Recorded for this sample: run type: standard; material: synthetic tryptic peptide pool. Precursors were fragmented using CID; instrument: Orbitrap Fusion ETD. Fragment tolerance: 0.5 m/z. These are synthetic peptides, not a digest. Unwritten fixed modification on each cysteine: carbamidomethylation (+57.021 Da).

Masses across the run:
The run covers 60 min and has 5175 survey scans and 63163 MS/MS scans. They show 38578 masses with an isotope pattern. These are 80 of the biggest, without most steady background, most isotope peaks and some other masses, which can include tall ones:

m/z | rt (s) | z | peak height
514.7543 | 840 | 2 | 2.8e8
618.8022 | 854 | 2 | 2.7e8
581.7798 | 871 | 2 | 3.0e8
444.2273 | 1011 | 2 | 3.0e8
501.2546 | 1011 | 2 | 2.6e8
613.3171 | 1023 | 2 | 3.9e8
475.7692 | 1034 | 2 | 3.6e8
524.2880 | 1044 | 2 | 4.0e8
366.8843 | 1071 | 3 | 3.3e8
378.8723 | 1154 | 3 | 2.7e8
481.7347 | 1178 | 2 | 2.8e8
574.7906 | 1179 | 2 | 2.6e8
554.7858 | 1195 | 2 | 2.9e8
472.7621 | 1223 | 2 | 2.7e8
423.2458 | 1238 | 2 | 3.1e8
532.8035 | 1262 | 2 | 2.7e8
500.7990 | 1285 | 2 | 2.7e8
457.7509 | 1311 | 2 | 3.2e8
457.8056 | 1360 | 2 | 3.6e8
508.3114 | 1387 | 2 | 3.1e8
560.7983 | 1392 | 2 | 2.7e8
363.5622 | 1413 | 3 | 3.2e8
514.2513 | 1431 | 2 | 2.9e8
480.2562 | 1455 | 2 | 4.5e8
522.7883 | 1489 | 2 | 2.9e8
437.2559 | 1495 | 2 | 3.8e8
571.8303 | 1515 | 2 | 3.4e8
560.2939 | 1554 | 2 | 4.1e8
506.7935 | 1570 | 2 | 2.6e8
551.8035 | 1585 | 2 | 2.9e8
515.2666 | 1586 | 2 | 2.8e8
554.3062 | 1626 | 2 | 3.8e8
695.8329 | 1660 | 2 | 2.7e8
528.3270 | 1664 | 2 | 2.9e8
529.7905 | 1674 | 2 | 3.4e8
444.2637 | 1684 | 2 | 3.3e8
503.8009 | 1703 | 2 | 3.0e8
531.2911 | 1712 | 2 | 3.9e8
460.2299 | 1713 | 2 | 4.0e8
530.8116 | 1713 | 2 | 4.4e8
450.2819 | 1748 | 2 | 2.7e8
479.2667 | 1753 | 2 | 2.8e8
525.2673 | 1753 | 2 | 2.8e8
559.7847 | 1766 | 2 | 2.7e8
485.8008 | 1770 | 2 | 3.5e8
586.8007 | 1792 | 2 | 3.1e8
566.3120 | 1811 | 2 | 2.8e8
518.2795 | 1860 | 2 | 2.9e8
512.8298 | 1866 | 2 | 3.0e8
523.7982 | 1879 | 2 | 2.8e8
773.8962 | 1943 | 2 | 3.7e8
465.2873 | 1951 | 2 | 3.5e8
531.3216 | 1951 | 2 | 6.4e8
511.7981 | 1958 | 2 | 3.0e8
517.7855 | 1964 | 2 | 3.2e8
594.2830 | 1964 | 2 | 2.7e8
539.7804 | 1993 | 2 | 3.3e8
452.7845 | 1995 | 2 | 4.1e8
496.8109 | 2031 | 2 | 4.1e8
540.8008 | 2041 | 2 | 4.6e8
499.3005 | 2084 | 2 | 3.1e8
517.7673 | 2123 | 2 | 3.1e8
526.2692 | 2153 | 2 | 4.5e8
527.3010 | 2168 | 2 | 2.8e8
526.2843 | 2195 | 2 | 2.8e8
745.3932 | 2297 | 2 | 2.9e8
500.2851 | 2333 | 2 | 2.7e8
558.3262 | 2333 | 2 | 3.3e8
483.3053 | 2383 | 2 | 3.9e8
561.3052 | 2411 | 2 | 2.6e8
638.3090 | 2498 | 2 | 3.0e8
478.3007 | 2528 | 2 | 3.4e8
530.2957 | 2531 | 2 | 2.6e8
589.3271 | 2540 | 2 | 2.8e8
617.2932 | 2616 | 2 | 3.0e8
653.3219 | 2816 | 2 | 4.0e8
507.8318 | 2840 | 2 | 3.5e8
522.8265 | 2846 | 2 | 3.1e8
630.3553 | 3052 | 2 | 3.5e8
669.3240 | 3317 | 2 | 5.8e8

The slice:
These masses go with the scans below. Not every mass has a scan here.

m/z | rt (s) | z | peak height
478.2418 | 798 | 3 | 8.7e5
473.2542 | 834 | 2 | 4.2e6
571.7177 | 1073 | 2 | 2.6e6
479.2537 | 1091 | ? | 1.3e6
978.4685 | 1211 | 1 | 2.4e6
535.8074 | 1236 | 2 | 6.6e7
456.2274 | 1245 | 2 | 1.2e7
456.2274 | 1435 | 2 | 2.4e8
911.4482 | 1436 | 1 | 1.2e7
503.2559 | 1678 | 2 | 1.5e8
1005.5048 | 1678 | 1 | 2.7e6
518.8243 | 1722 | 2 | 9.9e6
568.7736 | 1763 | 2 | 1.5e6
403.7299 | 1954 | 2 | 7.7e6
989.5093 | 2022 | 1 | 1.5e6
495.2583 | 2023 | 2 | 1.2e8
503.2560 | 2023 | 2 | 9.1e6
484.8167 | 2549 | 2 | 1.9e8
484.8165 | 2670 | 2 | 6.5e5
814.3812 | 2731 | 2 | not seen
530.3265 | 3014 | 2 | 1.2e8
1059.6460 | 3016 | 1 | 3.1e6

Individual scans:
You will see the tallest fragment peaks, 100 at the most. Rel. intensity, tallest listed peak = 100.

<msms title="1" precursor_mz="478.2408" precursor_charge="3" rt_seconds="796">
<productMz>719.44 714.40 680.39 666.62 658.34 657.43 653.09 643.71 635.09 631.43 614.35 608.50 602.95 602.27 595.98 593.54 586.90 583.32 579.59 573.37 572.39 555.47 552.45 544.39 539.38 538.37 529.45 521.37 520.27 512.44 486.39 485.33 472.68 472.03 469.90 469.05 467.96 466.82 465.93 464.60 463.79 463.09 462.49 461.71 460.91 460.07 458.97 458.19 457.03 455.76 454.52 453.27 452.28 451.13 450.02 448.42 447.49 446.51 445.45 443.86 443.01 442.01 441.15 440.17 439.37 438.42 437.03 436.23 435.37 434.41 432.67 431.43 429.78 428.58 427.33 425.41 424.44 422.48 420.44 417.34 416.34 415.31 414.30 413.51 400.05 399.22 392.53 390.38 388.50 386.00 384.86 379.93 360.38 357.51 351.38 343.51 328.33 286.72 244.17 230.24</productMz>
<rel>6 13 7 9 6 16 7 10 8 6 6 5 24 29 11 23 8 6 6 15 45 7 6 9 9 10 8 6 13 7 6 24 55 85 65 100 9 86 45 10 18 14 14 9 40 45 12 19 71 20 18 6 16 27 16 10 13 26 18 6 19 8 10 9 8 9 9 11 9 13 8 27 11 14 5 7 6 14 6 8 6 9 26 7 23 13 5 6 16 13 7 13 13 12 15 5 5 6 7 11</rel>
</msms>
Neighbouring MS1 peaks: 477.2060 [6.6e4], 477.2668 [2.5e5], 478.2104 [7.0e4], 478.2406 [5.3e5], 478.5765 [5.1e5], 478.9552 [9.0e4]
Marked peaks: 485.33 y5; 572.39 y6; 719.44 y7; 360.38 y7^2; 445.45 y9^2; 538.37 y11^2; 602.27 y12^2; 666.62 y13^2; 230.24 b2; 544.39 b5; 657.43 b6; 714.40 b7; 431.43 b8^2; 465.93 b9-18^2; 486.39 y5 iso1; 573.37 y6 iso1; 658.34 b6 iso1
Proposed peptide: TQKGELGM[+15.9949]SPPGSK
Confidence: 99%

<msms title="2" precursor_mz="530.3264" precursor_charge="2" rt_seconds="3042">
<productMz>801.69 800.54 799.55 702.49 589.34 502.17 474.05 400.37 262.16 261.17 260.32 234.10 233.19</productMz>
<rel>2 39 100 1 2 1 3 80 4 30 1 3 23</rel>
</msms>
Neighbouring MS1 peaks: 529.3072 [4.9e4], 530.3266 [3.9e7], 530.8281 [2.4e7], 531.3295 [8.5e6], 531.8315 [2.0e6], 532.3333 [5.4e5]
Marked peaks: 260.32 y2; 702.49 y6; 799.55 y7; 400.37 y7^2; 474.05 y8^2; 261.17 b2; 233.19 a2
Proposed peptide: IFPLSLELK
Confidence: 99%

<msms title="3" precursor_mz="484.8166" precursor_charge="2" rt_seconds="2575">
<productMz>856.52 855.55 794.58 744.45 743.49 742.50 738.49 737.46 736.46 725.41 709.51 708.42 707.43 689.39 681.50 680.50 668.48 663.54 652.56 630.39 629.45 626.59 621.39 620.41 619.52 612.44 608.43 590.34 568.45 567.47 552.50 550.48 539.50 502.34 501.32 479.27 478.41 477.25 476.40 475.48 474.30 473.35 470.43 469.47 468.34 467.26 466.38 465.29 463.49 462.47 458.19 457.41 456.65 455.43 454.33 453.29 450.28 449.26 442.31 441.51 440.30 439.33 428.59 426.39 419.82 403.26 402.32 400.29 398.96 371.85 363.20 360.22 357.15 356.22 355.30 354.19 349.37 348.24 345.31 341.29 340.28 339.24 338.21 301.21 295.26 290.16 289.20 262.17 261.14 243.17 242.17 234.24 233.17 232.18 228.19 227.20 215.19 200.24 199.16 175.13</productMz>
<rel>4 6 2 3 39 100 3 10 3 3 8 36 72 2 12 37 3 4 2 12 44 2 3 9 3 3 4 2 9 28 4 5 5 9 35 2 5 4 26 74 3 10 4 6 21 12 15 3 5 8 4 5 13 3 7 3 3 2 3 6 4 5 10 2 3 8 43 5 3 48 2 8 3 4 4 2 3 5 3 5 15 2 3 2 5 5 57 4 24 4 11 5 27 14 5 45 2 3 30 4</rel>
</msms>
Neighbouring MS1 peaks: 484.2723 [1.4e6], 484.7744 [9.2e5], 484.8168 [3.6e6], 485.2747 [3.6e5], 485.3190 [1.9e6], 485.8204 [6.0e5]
Marked peaks: 175.13 y1; 232.18 y2; 289.20 y3; 402.32 y4; 501.32 y5; 629.45 y6; 742.50 y7; 371.85 y7^2; 855.55 y8; 428.59 y8^2; 227.20 b2; 340.28 b3; 468.34 b4; 567.47 b5; 680.50 b6; 737.46 b7; 794.58 b8; 215.19 y2-17; 550.48 b5-17; 663.54 b6-17; 199.16 a2; 403.26 y4 iso1; 469.47 b4 iso1; 502.34 y5 iso1; 568.45 b5 iso1; 630.39 y6 iso1; 681.50 b6 iso1; 738.49 b7 iso1; 743.49 y7 iso1
Proposed peptide: ILLQVLGGR
Confidence: 99%

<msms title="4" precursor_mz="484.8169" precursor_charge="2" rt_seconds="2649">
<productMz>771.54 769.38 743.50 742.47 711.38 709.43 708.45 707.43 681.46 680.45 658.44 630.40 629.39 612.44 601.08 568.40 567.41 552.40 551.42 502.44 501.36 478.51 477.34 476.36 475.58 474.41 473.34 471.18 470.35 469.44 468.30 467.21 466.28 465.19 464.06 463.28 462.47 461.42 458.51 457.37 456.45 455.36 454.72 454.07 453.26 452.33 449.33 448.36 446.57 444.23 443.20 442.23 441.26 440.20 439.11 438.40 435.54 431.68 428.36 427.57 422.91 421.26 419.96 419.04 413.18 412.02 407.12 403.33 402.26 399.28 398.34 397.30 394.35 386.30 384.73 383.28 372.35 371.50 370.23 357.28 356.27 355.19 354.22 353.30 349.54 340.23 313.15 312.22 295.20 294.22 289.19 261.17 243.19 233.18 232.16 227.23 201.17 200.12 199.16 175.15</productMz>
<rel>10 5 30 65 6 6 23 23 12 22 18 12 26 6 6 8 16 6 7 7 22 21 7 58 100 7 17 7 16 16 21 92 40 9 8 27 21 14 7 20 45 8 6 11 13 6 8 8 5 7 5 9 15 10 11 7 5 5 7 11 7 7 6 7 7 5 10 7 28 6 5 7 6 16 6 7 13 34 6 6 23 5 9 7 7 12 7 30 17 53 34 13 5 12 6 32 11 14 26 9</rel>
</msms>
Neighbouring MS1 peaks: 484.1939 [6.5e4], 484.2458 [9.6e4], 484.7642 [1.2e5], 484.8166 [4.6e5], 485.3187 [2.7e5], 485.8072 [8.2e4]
The same precursor as scan 3. The peaks in common include scan 3's b6, y1, y2, y3, y4, y5, y6 and y7.
Marked peaks: 175.15 y1; 232.16 y2; 289.19 y3; 402.26 y4; 501.36 y5; 629.39 y6; 742.47 y7; 227.23 b2; 340.23 b3; 567.41 b5; 680.45 b6; 199.16 a2; 312.22 a3; 475.58 precursor-18^2; 403.33 y4 iso1; 502.44 y5 iso1; 630.40 y6 iso1; 681.46 b6 iso1; 743.50 y7 iso1
Proposed peptide: ILLQVLGGR
Confidence: 99%

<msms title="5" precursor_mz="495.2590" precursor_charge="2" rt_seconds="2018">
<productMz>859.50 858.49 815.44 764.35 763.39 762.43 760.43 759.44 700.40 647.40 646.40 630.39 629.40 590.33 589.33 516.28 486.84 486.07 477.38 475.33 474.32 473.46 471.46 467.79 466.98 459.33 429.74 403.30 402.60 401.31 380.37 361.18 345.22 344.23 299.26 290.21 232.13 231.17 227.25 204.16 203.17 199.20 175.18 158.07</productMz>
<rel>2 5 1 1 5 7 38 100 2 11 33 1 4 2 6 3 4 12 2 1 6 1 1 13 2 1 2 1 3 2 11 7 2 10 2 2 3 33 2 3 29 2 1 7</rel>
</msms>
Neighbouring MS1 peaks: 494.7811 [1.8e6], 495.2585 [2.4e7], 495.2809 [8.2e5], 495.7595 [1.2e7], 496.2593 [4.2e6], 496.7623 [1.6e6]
Marked peaks: 175.18 y1; 290.21 y2; 361.18 y3; 474.32 y4; 589.33 y5; 646.40 y6; 759.44 y7; 380.37 y7^2; 858.49 y8; 231.17 b2; 344.23 b3; 401.31 b4; 516.28 b5; 629.40 b6; 700.40 b7; 815.44 b8; 158.07 y1-17; 203.17 a2; 486.07 precursor-18^2; 475.33 y4 iso1; 590.33 y5 iso1; 630.39 b6 iso1; 647.40 y6 iso1; 760.43 y7 iso1; 859.50 y8 iso1
Proposed peptide: MVLGDIADR
Confidence: 99%

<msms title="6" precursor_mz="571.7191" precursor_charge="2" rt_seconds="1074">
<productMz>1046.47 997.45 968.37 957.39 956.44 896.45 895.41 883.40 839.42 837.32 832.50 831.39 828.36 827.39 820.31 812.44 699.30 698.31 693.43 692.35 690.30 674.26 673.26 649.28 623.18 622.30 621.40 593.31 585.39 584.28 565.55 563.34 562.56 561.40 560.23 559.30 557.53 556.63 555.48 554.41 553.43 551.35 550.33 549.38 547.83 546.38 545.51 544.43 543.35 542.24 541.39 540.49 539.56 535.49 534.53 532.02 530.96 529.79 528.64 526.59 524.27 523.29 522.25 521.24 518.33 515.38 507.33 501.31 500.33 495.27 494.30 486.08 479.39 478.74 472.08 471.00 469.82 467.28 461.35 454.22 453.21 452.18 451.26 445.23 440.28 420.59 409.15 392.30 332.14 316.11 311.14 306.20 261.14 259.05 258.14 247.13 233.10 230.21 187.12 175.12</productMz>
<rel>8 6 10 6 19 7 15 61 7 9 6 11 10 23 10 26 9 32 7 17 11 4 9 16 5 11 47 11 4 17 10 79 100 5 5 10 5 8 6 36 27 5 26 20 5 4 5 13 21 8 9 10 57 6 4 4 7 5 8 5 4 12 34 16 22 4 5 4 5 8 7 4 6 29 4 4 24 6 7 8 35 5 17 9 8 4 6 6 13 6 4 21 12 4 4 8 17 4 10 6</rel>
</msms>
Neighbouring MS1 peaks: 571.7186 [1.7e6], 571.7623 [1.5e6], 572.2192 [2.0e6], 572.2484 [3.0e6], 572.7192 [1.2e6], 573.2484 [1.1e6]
Marked peaks: 175.12 y1; 306.20 y2; 453.21 y3; 584.28 y4; 698.31 y5; 827.39 y6; 956.44 y7; 478.74 y7^2; 543.35 y8^2; 187.12 b2; 316.11 b3; 445.23 b4; 559.30 b5; 690.30 b6; 837.32 b7; 968.37 b8; 673.26 b6-17; 820.31 b7-17; 562.56 precursor-18^2; 454.22 y3 iso1; 585.39 y4 iso1; 674.26 b6-17 iso1; 699.30 y5 iso1; 828.36 y6 iso1; 957.39 y7 iso1
Proposed peptide: GEEENMM[+15.9949]MR
Confidence: 98%

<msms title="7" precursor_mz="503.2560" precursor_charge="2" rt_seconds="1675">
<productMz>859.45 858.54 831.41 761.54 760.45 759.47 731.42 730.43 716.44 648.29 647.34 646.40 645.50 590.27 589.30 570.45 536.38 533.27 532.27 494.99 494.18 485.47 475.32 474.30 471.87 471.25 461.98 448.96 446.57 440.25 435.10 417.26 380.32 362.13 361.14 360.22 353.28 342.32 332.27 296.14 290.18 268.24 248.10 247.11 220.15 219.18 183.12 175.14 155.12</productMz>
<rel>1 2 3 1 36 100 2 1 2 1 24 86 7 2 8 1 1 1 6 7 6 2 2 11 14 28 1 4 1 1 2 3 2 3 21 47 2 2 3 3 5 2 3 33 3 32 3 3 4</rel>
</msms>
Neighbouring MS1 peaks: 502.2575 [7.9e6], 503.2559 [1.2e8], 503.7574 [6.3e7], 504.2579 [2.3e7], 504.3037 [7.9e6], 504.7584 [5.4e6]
Against scan 5, this peptide measures about 15.99 Da heavier. The peaks in common include that scan's y1, y2, y4, y5, y6, y7 and y8. Shifted by that mass: scan 5's b2 to 247.11, b3 to 360.22, b4 to 417.26, b5 to 532.27, b6 to 645.50.
Marked peaks: 175.14 y1; 290.18 y2; 474.30 y4; 589.30 y5; 646.40 y6; 759.47 y7; 858.54 y8; 247.11 b2; 360.22 b3; 417.26 b4; 532.27 b5; 645.50 b6; 716.44 b7; 831.41 b8; 219.18 a2; 332.27 a3; 475.32 y4 iso1; 533.27 b5 iso1; 590.27 y5 iso1; 647.34 y6 iso1; 760.45 y7 iso1; 859.45 y8 iso1
Proposed peptide: M[+15.9949]VLGDIADR
Confidence: 99%

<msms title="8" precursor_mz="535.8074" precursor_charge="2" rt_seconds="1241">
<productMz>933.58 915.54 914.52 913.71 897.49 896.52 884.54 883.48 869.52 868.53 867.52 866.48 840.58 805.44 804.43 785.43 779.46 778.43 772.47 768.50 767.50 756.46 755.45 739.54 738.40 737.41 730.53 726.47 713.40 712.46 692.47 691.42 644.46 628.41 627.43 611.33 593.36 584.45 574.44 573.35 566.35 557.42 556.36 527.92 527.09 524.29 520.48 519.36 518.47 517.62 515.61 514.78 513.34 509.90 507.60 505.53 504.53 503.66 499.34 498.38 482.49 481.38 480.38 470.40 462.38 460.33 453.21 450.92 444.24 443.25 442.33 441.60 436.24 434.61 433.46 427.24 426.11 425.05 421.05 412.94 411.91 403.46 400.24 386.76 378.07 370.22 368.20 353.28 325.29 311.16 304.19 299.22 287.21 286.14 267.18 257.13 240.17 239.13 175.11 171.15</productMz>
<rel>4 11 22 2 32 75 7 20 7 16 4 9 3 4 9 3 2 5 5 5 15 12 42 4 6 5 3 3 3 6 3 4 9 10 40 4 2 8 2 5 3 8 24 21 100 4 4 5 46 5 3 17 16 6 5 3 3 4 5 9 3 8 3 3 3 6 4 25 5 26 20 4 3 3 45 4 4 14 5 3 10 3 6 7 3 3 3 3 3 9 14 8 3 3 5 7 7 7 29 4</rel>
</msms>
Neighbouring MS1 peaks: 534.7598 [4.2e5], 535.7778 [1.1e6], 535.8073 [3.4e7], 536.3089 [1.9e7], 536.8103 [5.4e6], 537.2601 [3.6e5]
Marked peaks: 175.11 y1; 304.19 y2; 460.33 y3; 573.35 y4; 644.46 y5; 772.47 y6; 450.92 y7^2; 171.15 b2; 299.22 b3; 498.38 b5; 611.33 b6; 767.50 b7; 896.52 b8; 286.14 y2-18; 443.25 y3-17; 556.36 y4-17; 627.43 y5-17; 755.45 y6-17; 883.48 y7-17; 593.36 b6-18; 868.53 a8; 527.09 precursor-18^2; 444.24 y3-17 iso1; 557.42 y4-17 iso1; 574.44 y4 iso1; 628.41 y5-17 iso1; 756.46 y6-17 iso1; 768.50 b7 iso1; 884.54 y7-17 iso1; 897.49 b8 iso1
Proposed peptide: GIQQALRER
Confidence: 99%

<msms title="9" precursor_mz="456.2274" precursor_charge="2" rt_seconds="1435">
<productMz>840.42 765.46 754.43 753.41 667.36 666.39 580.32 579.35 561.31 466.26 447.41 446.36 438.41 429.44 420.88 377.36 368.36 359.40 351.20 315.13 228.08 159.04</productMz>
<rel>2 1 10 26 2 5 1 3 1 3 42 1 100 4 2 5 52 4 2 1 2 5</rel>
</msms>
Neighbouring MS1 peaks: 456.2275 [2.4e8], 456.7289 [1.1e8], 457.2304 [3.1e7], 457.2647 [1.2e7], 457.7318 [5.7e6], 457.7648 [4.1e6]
Marked peaks: 351.20 y3; 466.26 y4; 579.35 y5; 666.39 y6; 753.41 y7; 377.36 y7^2; 420.88 y8^2; 159.04 b2; 765.46 b8; 368.36 y7-18^2; 228.08 b3-18; 315.13 b4-18; 447.41 precursor-18^2; 580.32 y5 iso1; 667.36 y6 iso1; 754.43 y7 iso1
Proposed peptide: ASSSLDGFK
Confidence: 99%

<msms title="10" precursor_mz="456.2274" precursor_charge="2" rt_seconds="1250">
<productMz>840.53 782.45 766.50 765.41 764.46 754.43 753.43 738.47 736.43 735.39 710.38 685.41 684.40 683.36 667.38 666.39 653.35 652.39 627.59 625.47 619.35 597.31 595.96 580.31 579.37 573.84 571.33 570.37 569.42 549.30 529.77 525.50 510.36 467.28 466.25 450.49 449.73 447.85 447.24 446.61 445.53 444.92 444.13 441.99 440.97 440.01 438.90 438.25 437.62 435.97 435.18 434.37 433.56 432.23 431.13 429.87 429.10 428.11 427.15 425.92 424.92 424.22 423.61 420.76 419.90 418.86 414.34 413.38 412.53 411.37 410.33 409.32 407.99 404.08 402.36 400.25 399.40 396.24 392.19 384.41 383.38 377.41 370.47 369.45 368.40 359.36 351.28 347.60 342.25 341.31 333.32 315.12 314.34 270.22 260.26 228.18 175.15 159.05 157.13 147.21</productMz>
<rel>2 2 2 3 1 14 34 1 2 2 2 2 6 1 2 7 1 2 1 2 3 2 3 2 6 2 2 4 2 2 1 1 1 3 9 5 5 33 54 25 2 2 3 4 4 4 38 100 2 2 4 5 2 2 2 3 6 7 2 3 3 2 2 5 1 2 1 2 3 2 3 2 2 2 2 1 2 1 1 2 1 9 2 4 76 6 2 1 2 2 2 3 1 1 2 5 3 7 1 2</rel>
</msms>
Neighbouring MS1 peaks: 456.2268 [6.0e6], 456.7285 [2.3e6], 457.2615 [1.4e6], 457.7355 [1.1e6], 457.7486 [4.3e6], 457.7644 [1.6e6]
Same precursor as scan 9, but 3 min earlier. The peaks in common include that scan's b2, b8, y4, y5, y6, y7, y7^2 and y8^2.
Marked peaks: 466.25 y4; 579.37 y5; 666.39 y6; 753.43 y7; 377.41 y7^2; 420.76 y8^2; 159.05 b2; 765.41 b8; 368.40 y7-18^2; 228.18 b3-18; 315.12 b4-18; 447.24 precursor-18^2; 467.28 y4 iso1; 580.31 y5 iso1; 667.38 y6 iso1; 754.43 y7 iso1; 766.50 b8 iso1
Proposed peptide: ASSSLDGFK
Confidence: 99%

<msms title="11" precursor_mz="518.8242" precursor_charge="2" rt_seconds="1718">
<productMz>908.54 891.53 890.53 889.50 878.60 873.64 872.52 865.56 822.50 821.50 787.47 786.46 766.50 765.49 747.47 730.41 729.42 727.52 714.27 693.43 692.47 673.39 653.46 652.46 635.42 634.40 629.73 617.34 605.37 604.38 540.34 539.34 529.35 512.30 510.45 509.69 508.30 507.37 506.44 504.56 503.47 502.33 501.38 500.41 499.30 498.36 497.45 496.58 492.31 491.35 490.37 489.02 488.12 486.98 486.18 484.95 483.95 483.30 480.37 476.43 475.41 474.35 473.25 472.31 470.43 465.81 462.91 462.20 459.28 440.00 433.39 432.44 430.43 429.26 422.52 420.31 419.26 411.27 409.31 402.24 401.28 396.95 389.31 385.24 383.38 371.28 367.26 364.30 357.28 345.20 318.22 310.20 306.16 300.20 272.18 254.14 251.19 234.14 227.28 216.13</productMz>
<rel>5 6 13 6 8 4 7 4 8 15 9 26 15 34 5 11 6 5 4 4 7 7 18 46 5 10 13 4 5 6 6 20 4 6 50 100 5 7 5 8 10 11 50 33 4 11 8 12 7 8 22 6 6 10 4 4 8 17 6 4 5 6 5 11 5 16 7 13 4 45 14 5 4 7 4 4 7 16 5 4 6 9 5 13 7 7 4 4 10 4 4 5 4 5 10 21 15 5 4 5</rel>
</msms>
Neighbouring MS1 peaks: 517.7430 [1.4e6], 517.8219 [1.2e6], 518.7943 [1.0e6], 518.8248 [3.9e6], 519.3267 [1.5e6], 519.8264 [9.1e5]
Marked peaks: 310.20 y2; 411.27 y3; 539.34 y4; 652.46 y5; 765.49 y6; 878.60 y7; 440.00 y7^2; 483.30 y8^2; 272.18 b3; 385.24 b4; 498.36 b5; 727.52 b7; 890.53 b8; 634.40 y5-18; 747.47 y6-18; 254.14 b3-18; 367.26 b4-18; 480.37 b5-18; 872.52 b8-18; 357.28 a4; 509.69 precursor-18^2; 499.30 b5 iso1; 540.34 y4 iso1; 653.46 y5 iso1; 766.50 y6 iso1; 873.64 b8-18 iso1; 891.53 b8 iso1
Proposed peptide: ASLLLKTYK
Confidence: 99%

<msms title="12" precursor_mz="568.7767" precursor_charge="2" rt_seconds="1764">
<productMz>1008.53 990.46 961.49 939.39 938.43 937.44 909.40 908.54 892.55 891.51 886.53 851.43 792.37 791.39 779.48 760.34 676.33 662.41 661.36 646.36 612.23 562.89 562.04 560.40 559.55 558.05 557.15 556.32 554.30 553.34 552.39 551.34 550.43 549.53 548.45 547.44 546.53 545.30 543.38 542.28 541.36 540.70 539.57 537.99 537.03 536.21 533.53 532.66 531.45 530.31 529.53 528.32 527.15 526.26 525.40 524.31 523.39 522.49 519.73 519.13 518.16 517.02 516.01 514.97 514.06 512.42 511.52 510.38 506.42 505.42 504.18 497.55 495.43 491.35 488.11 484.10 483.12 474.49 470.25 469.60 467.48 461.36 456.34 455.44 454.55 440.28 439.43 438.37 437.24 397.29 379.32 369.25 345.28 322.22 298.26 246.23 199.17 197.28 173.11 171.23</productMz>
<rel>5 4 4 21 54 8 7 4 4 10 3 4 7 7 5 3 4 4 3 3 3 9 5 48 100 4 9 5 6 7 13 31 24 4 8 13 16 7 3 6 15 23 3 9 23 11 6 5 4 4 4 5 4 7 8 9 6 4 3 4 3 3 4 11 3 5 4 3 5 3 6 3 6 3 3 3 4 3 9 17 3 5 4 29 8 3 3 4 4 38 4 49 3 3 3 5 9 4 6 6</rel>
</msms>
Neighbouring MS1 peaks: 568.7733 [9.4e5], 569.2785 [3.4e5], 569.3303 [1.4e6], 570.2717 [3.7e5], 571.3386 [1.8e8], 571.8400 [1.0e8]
Marked peaks: none made
Proposed peptide: unidentified

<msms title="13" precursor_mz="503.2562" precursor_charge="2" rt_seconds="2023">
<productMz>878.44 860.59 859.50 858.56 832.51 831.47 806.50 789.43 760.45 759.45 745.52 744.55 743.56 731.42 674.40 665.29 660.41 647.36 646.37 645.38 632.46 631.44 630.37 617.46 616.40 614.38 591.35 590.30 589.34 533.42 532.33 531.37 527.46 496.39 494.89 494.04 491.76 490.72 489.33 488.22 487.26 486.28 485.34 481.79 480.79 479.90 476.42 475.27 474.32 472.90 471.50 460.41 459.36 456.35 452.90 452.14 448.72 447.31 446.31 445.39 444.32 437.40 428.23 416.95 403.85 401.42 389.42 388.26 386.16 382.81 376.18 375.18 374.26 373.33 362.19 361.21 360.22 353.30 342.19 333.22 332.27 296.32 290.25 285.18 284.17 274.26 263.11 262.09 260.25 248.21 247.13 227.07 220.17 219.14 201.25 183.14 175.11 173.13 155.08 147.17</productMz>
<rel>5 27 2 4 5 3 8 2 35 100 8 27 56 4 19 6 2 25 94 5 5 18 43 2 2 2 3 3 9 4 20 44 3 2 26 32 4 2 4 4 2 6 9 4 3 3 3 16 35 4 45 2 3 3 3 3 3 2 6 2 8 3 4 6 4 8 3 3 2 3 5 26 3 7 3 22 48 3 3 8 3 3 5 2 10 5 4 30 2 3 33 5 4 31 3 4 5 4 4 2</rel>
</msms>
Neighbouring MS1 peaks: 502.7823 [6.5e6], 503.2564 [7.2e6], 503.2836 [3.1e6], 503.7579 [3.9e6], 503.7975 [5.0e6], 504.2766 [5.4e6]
Same precursor as scan 7, but 6 min later. Recurring here: scan 7's b8, y1, y2, y4, y5, y6, y7 and y8.
Marked peaks: 175.11 y1; 290.25 y2; 361.21 y3; 474.32 y4; 589.34 y5; 646.37 y6; 759.45 y7; 858.56 y8; 247.13 b2; 360.22 b3; 532.33 b5; 645.38 b6; 831.47 b8; 342.19 b3-18; 219.14 a2; 332.27 a3; 494.04 precursor-18^2; 362.19 y3 iso1; 533.42 b5 iso1; 590.30 y5 iso1; 647.36 y6 iso1; 760.45 y7 iso1; 859.50 y8 iso1
Proposed peptide: M[+15.9949]VLGDIADR
Confidence: 99%

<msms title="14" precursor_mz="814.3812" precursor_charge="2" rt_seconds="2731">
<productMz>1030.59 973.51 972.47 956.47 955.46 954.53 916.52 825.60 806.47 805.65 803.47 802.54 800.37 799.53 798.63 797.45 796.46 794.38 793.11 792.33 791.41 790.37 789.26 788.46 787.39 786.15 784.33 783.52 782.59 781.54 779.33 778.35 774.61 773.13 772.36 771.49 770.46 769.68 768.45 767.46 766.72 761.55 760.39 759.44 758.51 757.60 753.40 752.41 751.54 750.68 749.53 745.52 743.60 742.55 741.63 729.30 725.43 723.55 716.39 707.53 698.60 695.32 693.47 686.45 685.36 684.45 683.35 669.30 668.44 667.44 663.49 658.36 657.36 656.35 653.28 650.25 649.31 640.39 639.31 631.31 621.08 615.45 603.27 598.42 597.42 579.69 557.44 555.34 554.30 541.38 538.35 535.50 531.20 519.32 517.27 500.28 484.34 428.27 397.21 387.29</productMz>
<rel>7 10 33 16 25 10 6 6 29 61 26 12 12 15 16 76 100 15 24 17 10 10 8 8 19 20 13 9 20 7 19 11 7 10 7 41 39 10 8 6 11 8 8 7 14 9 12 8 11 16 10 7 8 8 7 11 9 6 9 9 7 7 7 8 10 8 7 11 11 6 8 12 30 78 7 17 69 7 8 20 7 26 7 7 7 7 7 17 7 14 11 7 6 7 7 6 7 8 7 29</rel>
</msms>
Marked peaks: 656.35 y6; 803.47 y7; 916.52 y8; 1030.59 y9; 972.47 b8; 639.31 y6-17; 695.32 b6-17; 954.53 b8-18; 955.46 b8-17; 684.45 a6; 805.65 precursor-18^2; 657.36 y6 iso1; 956.47 b8-17 iso1; 973.51 b8 iso1
Proposed peptide: TMAMYNLFPPDAEK
Confidence: 60%
Not ruled out: something unlisted [40%]

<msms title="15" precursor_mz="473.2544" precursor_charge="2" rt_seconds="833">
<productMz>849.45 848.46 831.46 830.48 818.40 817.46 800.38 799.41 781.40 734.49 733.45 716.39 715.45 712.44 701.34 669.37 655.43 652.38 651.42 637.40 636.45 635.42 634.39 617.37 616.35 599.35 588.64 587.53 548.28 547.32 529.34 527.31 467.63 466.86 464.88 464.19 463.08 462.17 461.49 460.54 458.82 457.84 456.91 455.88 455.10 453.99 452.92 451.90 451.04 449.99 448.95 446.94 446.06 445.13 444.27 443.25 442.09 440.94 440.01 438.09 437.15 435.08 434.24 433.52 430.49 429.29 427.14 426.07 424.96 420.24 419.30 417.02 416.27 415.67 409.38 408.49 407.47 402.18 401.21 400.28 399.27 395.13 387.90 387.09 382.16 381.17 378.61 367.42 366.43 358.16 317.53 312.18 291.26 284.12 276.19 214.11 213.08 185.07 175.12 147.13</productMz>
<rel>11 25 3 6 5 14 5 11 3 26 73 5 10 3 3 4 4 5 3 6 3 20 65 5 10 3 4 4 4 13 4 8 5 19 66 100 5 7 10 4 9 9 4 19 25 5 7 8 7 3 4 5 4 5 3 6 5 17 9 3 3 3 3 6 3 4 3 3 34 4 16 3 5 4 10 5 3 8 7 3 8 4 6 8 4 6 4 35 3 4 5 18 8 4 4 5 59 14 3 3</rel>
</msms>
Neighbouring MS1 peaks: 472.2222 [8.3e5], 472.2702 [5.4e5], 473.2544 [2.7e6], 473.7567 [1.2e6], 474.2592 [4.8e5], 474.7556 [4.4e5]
Marked peaks: 147.13 y1; 291.26 y3; 419.30 y4; 547.32 y5; 634.39 y6; 733.45 y7; 367.42 y7^2; 848.46 y8; 424.96 y8^2; 213.08 b2; 312.18 b3; 399.27 b4; 527.31 b5; 655.43 b6; 712.44 b7; 799.41 b8; 401.21 y4-18; 402.18 y4-17; 529.34 y5-18; 616.35 y6-18; 715.45 y7-18; 830.48 y8-18; 381.17 b4-18; 637.40 b6-18; 781.40 b8-18; 185.07 a2; 284.12 a3; 464.19 precursor-18^2; 420.24 y4 iso1; 548.28 y5 iso1; 635.42 y6 iso1; 734.49 y7 iso1; 800.38 b8 iso1; 849.45 y8 iso1
Proposed peptide: PDVSKQGSK
Confidence: 99%

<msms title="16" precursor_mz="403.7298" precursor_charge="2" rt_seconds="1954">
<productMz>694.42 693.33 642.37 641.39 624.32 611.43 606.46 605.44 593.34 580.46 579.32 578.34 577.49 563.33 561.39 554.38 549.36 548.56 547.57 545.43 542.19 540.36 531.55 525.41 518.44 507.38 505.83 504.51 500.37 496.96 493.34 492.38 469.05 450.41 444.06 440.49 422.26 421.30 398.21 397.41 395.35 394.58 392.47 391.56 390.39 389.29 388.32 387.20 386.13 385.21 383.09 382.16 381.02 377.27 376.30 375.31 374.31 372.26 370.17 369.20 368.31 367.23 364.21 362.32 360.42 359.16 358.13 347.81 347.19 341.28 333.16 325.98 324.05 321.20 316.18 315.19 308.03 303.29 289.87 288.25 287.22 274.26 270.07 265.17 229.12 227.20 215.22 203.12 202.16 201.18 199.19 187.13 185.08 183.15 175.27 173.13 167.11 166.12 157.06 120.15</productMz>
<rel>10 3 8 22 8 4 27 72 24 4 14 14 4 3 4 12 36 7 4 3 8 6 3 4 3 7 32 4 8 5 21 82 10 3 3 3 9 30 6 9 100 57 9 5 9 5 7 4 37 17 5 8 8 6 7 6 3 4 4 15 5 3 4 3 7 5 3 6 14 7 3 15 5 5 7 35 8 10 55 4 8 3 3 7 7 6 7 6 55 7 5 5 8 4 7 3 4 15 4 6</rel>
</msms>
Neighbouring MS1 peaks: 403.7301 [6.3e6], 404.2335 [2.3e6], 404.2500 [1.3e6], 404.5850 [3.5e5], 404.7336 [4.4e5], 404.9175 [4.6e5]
Marked peaks: 166.12 y1; 265.17 y2; 421.30 y3; 492.38 y4; 605.44 y5; 303.29 y5^2; 202.16 b2; 315.19 b3; 386.13 b4; 641.39 b6; 185.08 b2-17; 369.20 b4-17; 624.32 b6-17; 287.22 a3; 394.58 precursor-18^2; 120.15 immonium F; 370.17 b4-17 iso1; 387.20 b4 iso1; 422.26 y3 iso1; 493.34 y4 iso1; 606.46 y5 iso1; 642.37 b6 iso1
Proposed peptide: SNLARVF
Confidence: 99%

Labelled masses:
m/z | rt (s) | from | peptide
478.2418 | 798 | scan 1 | TQKGELGM[+15.9949]SPPGSK
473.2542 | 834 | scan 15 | PDVSKQGSK
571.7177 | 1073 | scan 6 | GEEENMM[+15.9949]MR
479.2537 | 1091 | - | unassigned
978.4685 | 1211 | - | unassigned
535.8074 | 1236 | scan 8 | GIQQALRER
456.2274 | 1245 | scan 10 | ASSSLDGFK
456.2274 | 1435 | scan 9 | ASSSLDGFK
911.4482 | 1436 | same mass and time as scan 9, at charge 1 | ASSSLDGFK
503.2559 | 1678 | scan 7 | M[+15.9949]VLGDIADR
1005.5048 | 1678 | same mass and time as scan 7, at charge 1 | M[+15.9949]VLGDIADR
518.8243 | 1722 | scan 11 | ASLLLKTYK
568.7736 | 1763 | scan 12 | unassigned
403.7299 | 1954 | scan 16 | SNLARVF
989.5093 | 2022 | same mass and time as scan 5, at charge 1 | MVLGDIADR
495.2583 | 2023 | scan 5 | MVLGDIADR
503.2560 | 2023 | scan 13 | M[+15.9949]VLGDIADR
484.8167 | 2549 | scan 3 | ILLQVLGGR
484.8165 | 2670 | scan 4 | ILLQVLGGR
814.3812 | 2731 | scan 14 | TMAMYNLFPPDAEK (uncertain)
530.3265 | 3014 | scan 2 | IFPLSLELK
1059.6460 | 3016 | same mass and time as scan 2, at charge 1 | IFPLSLELK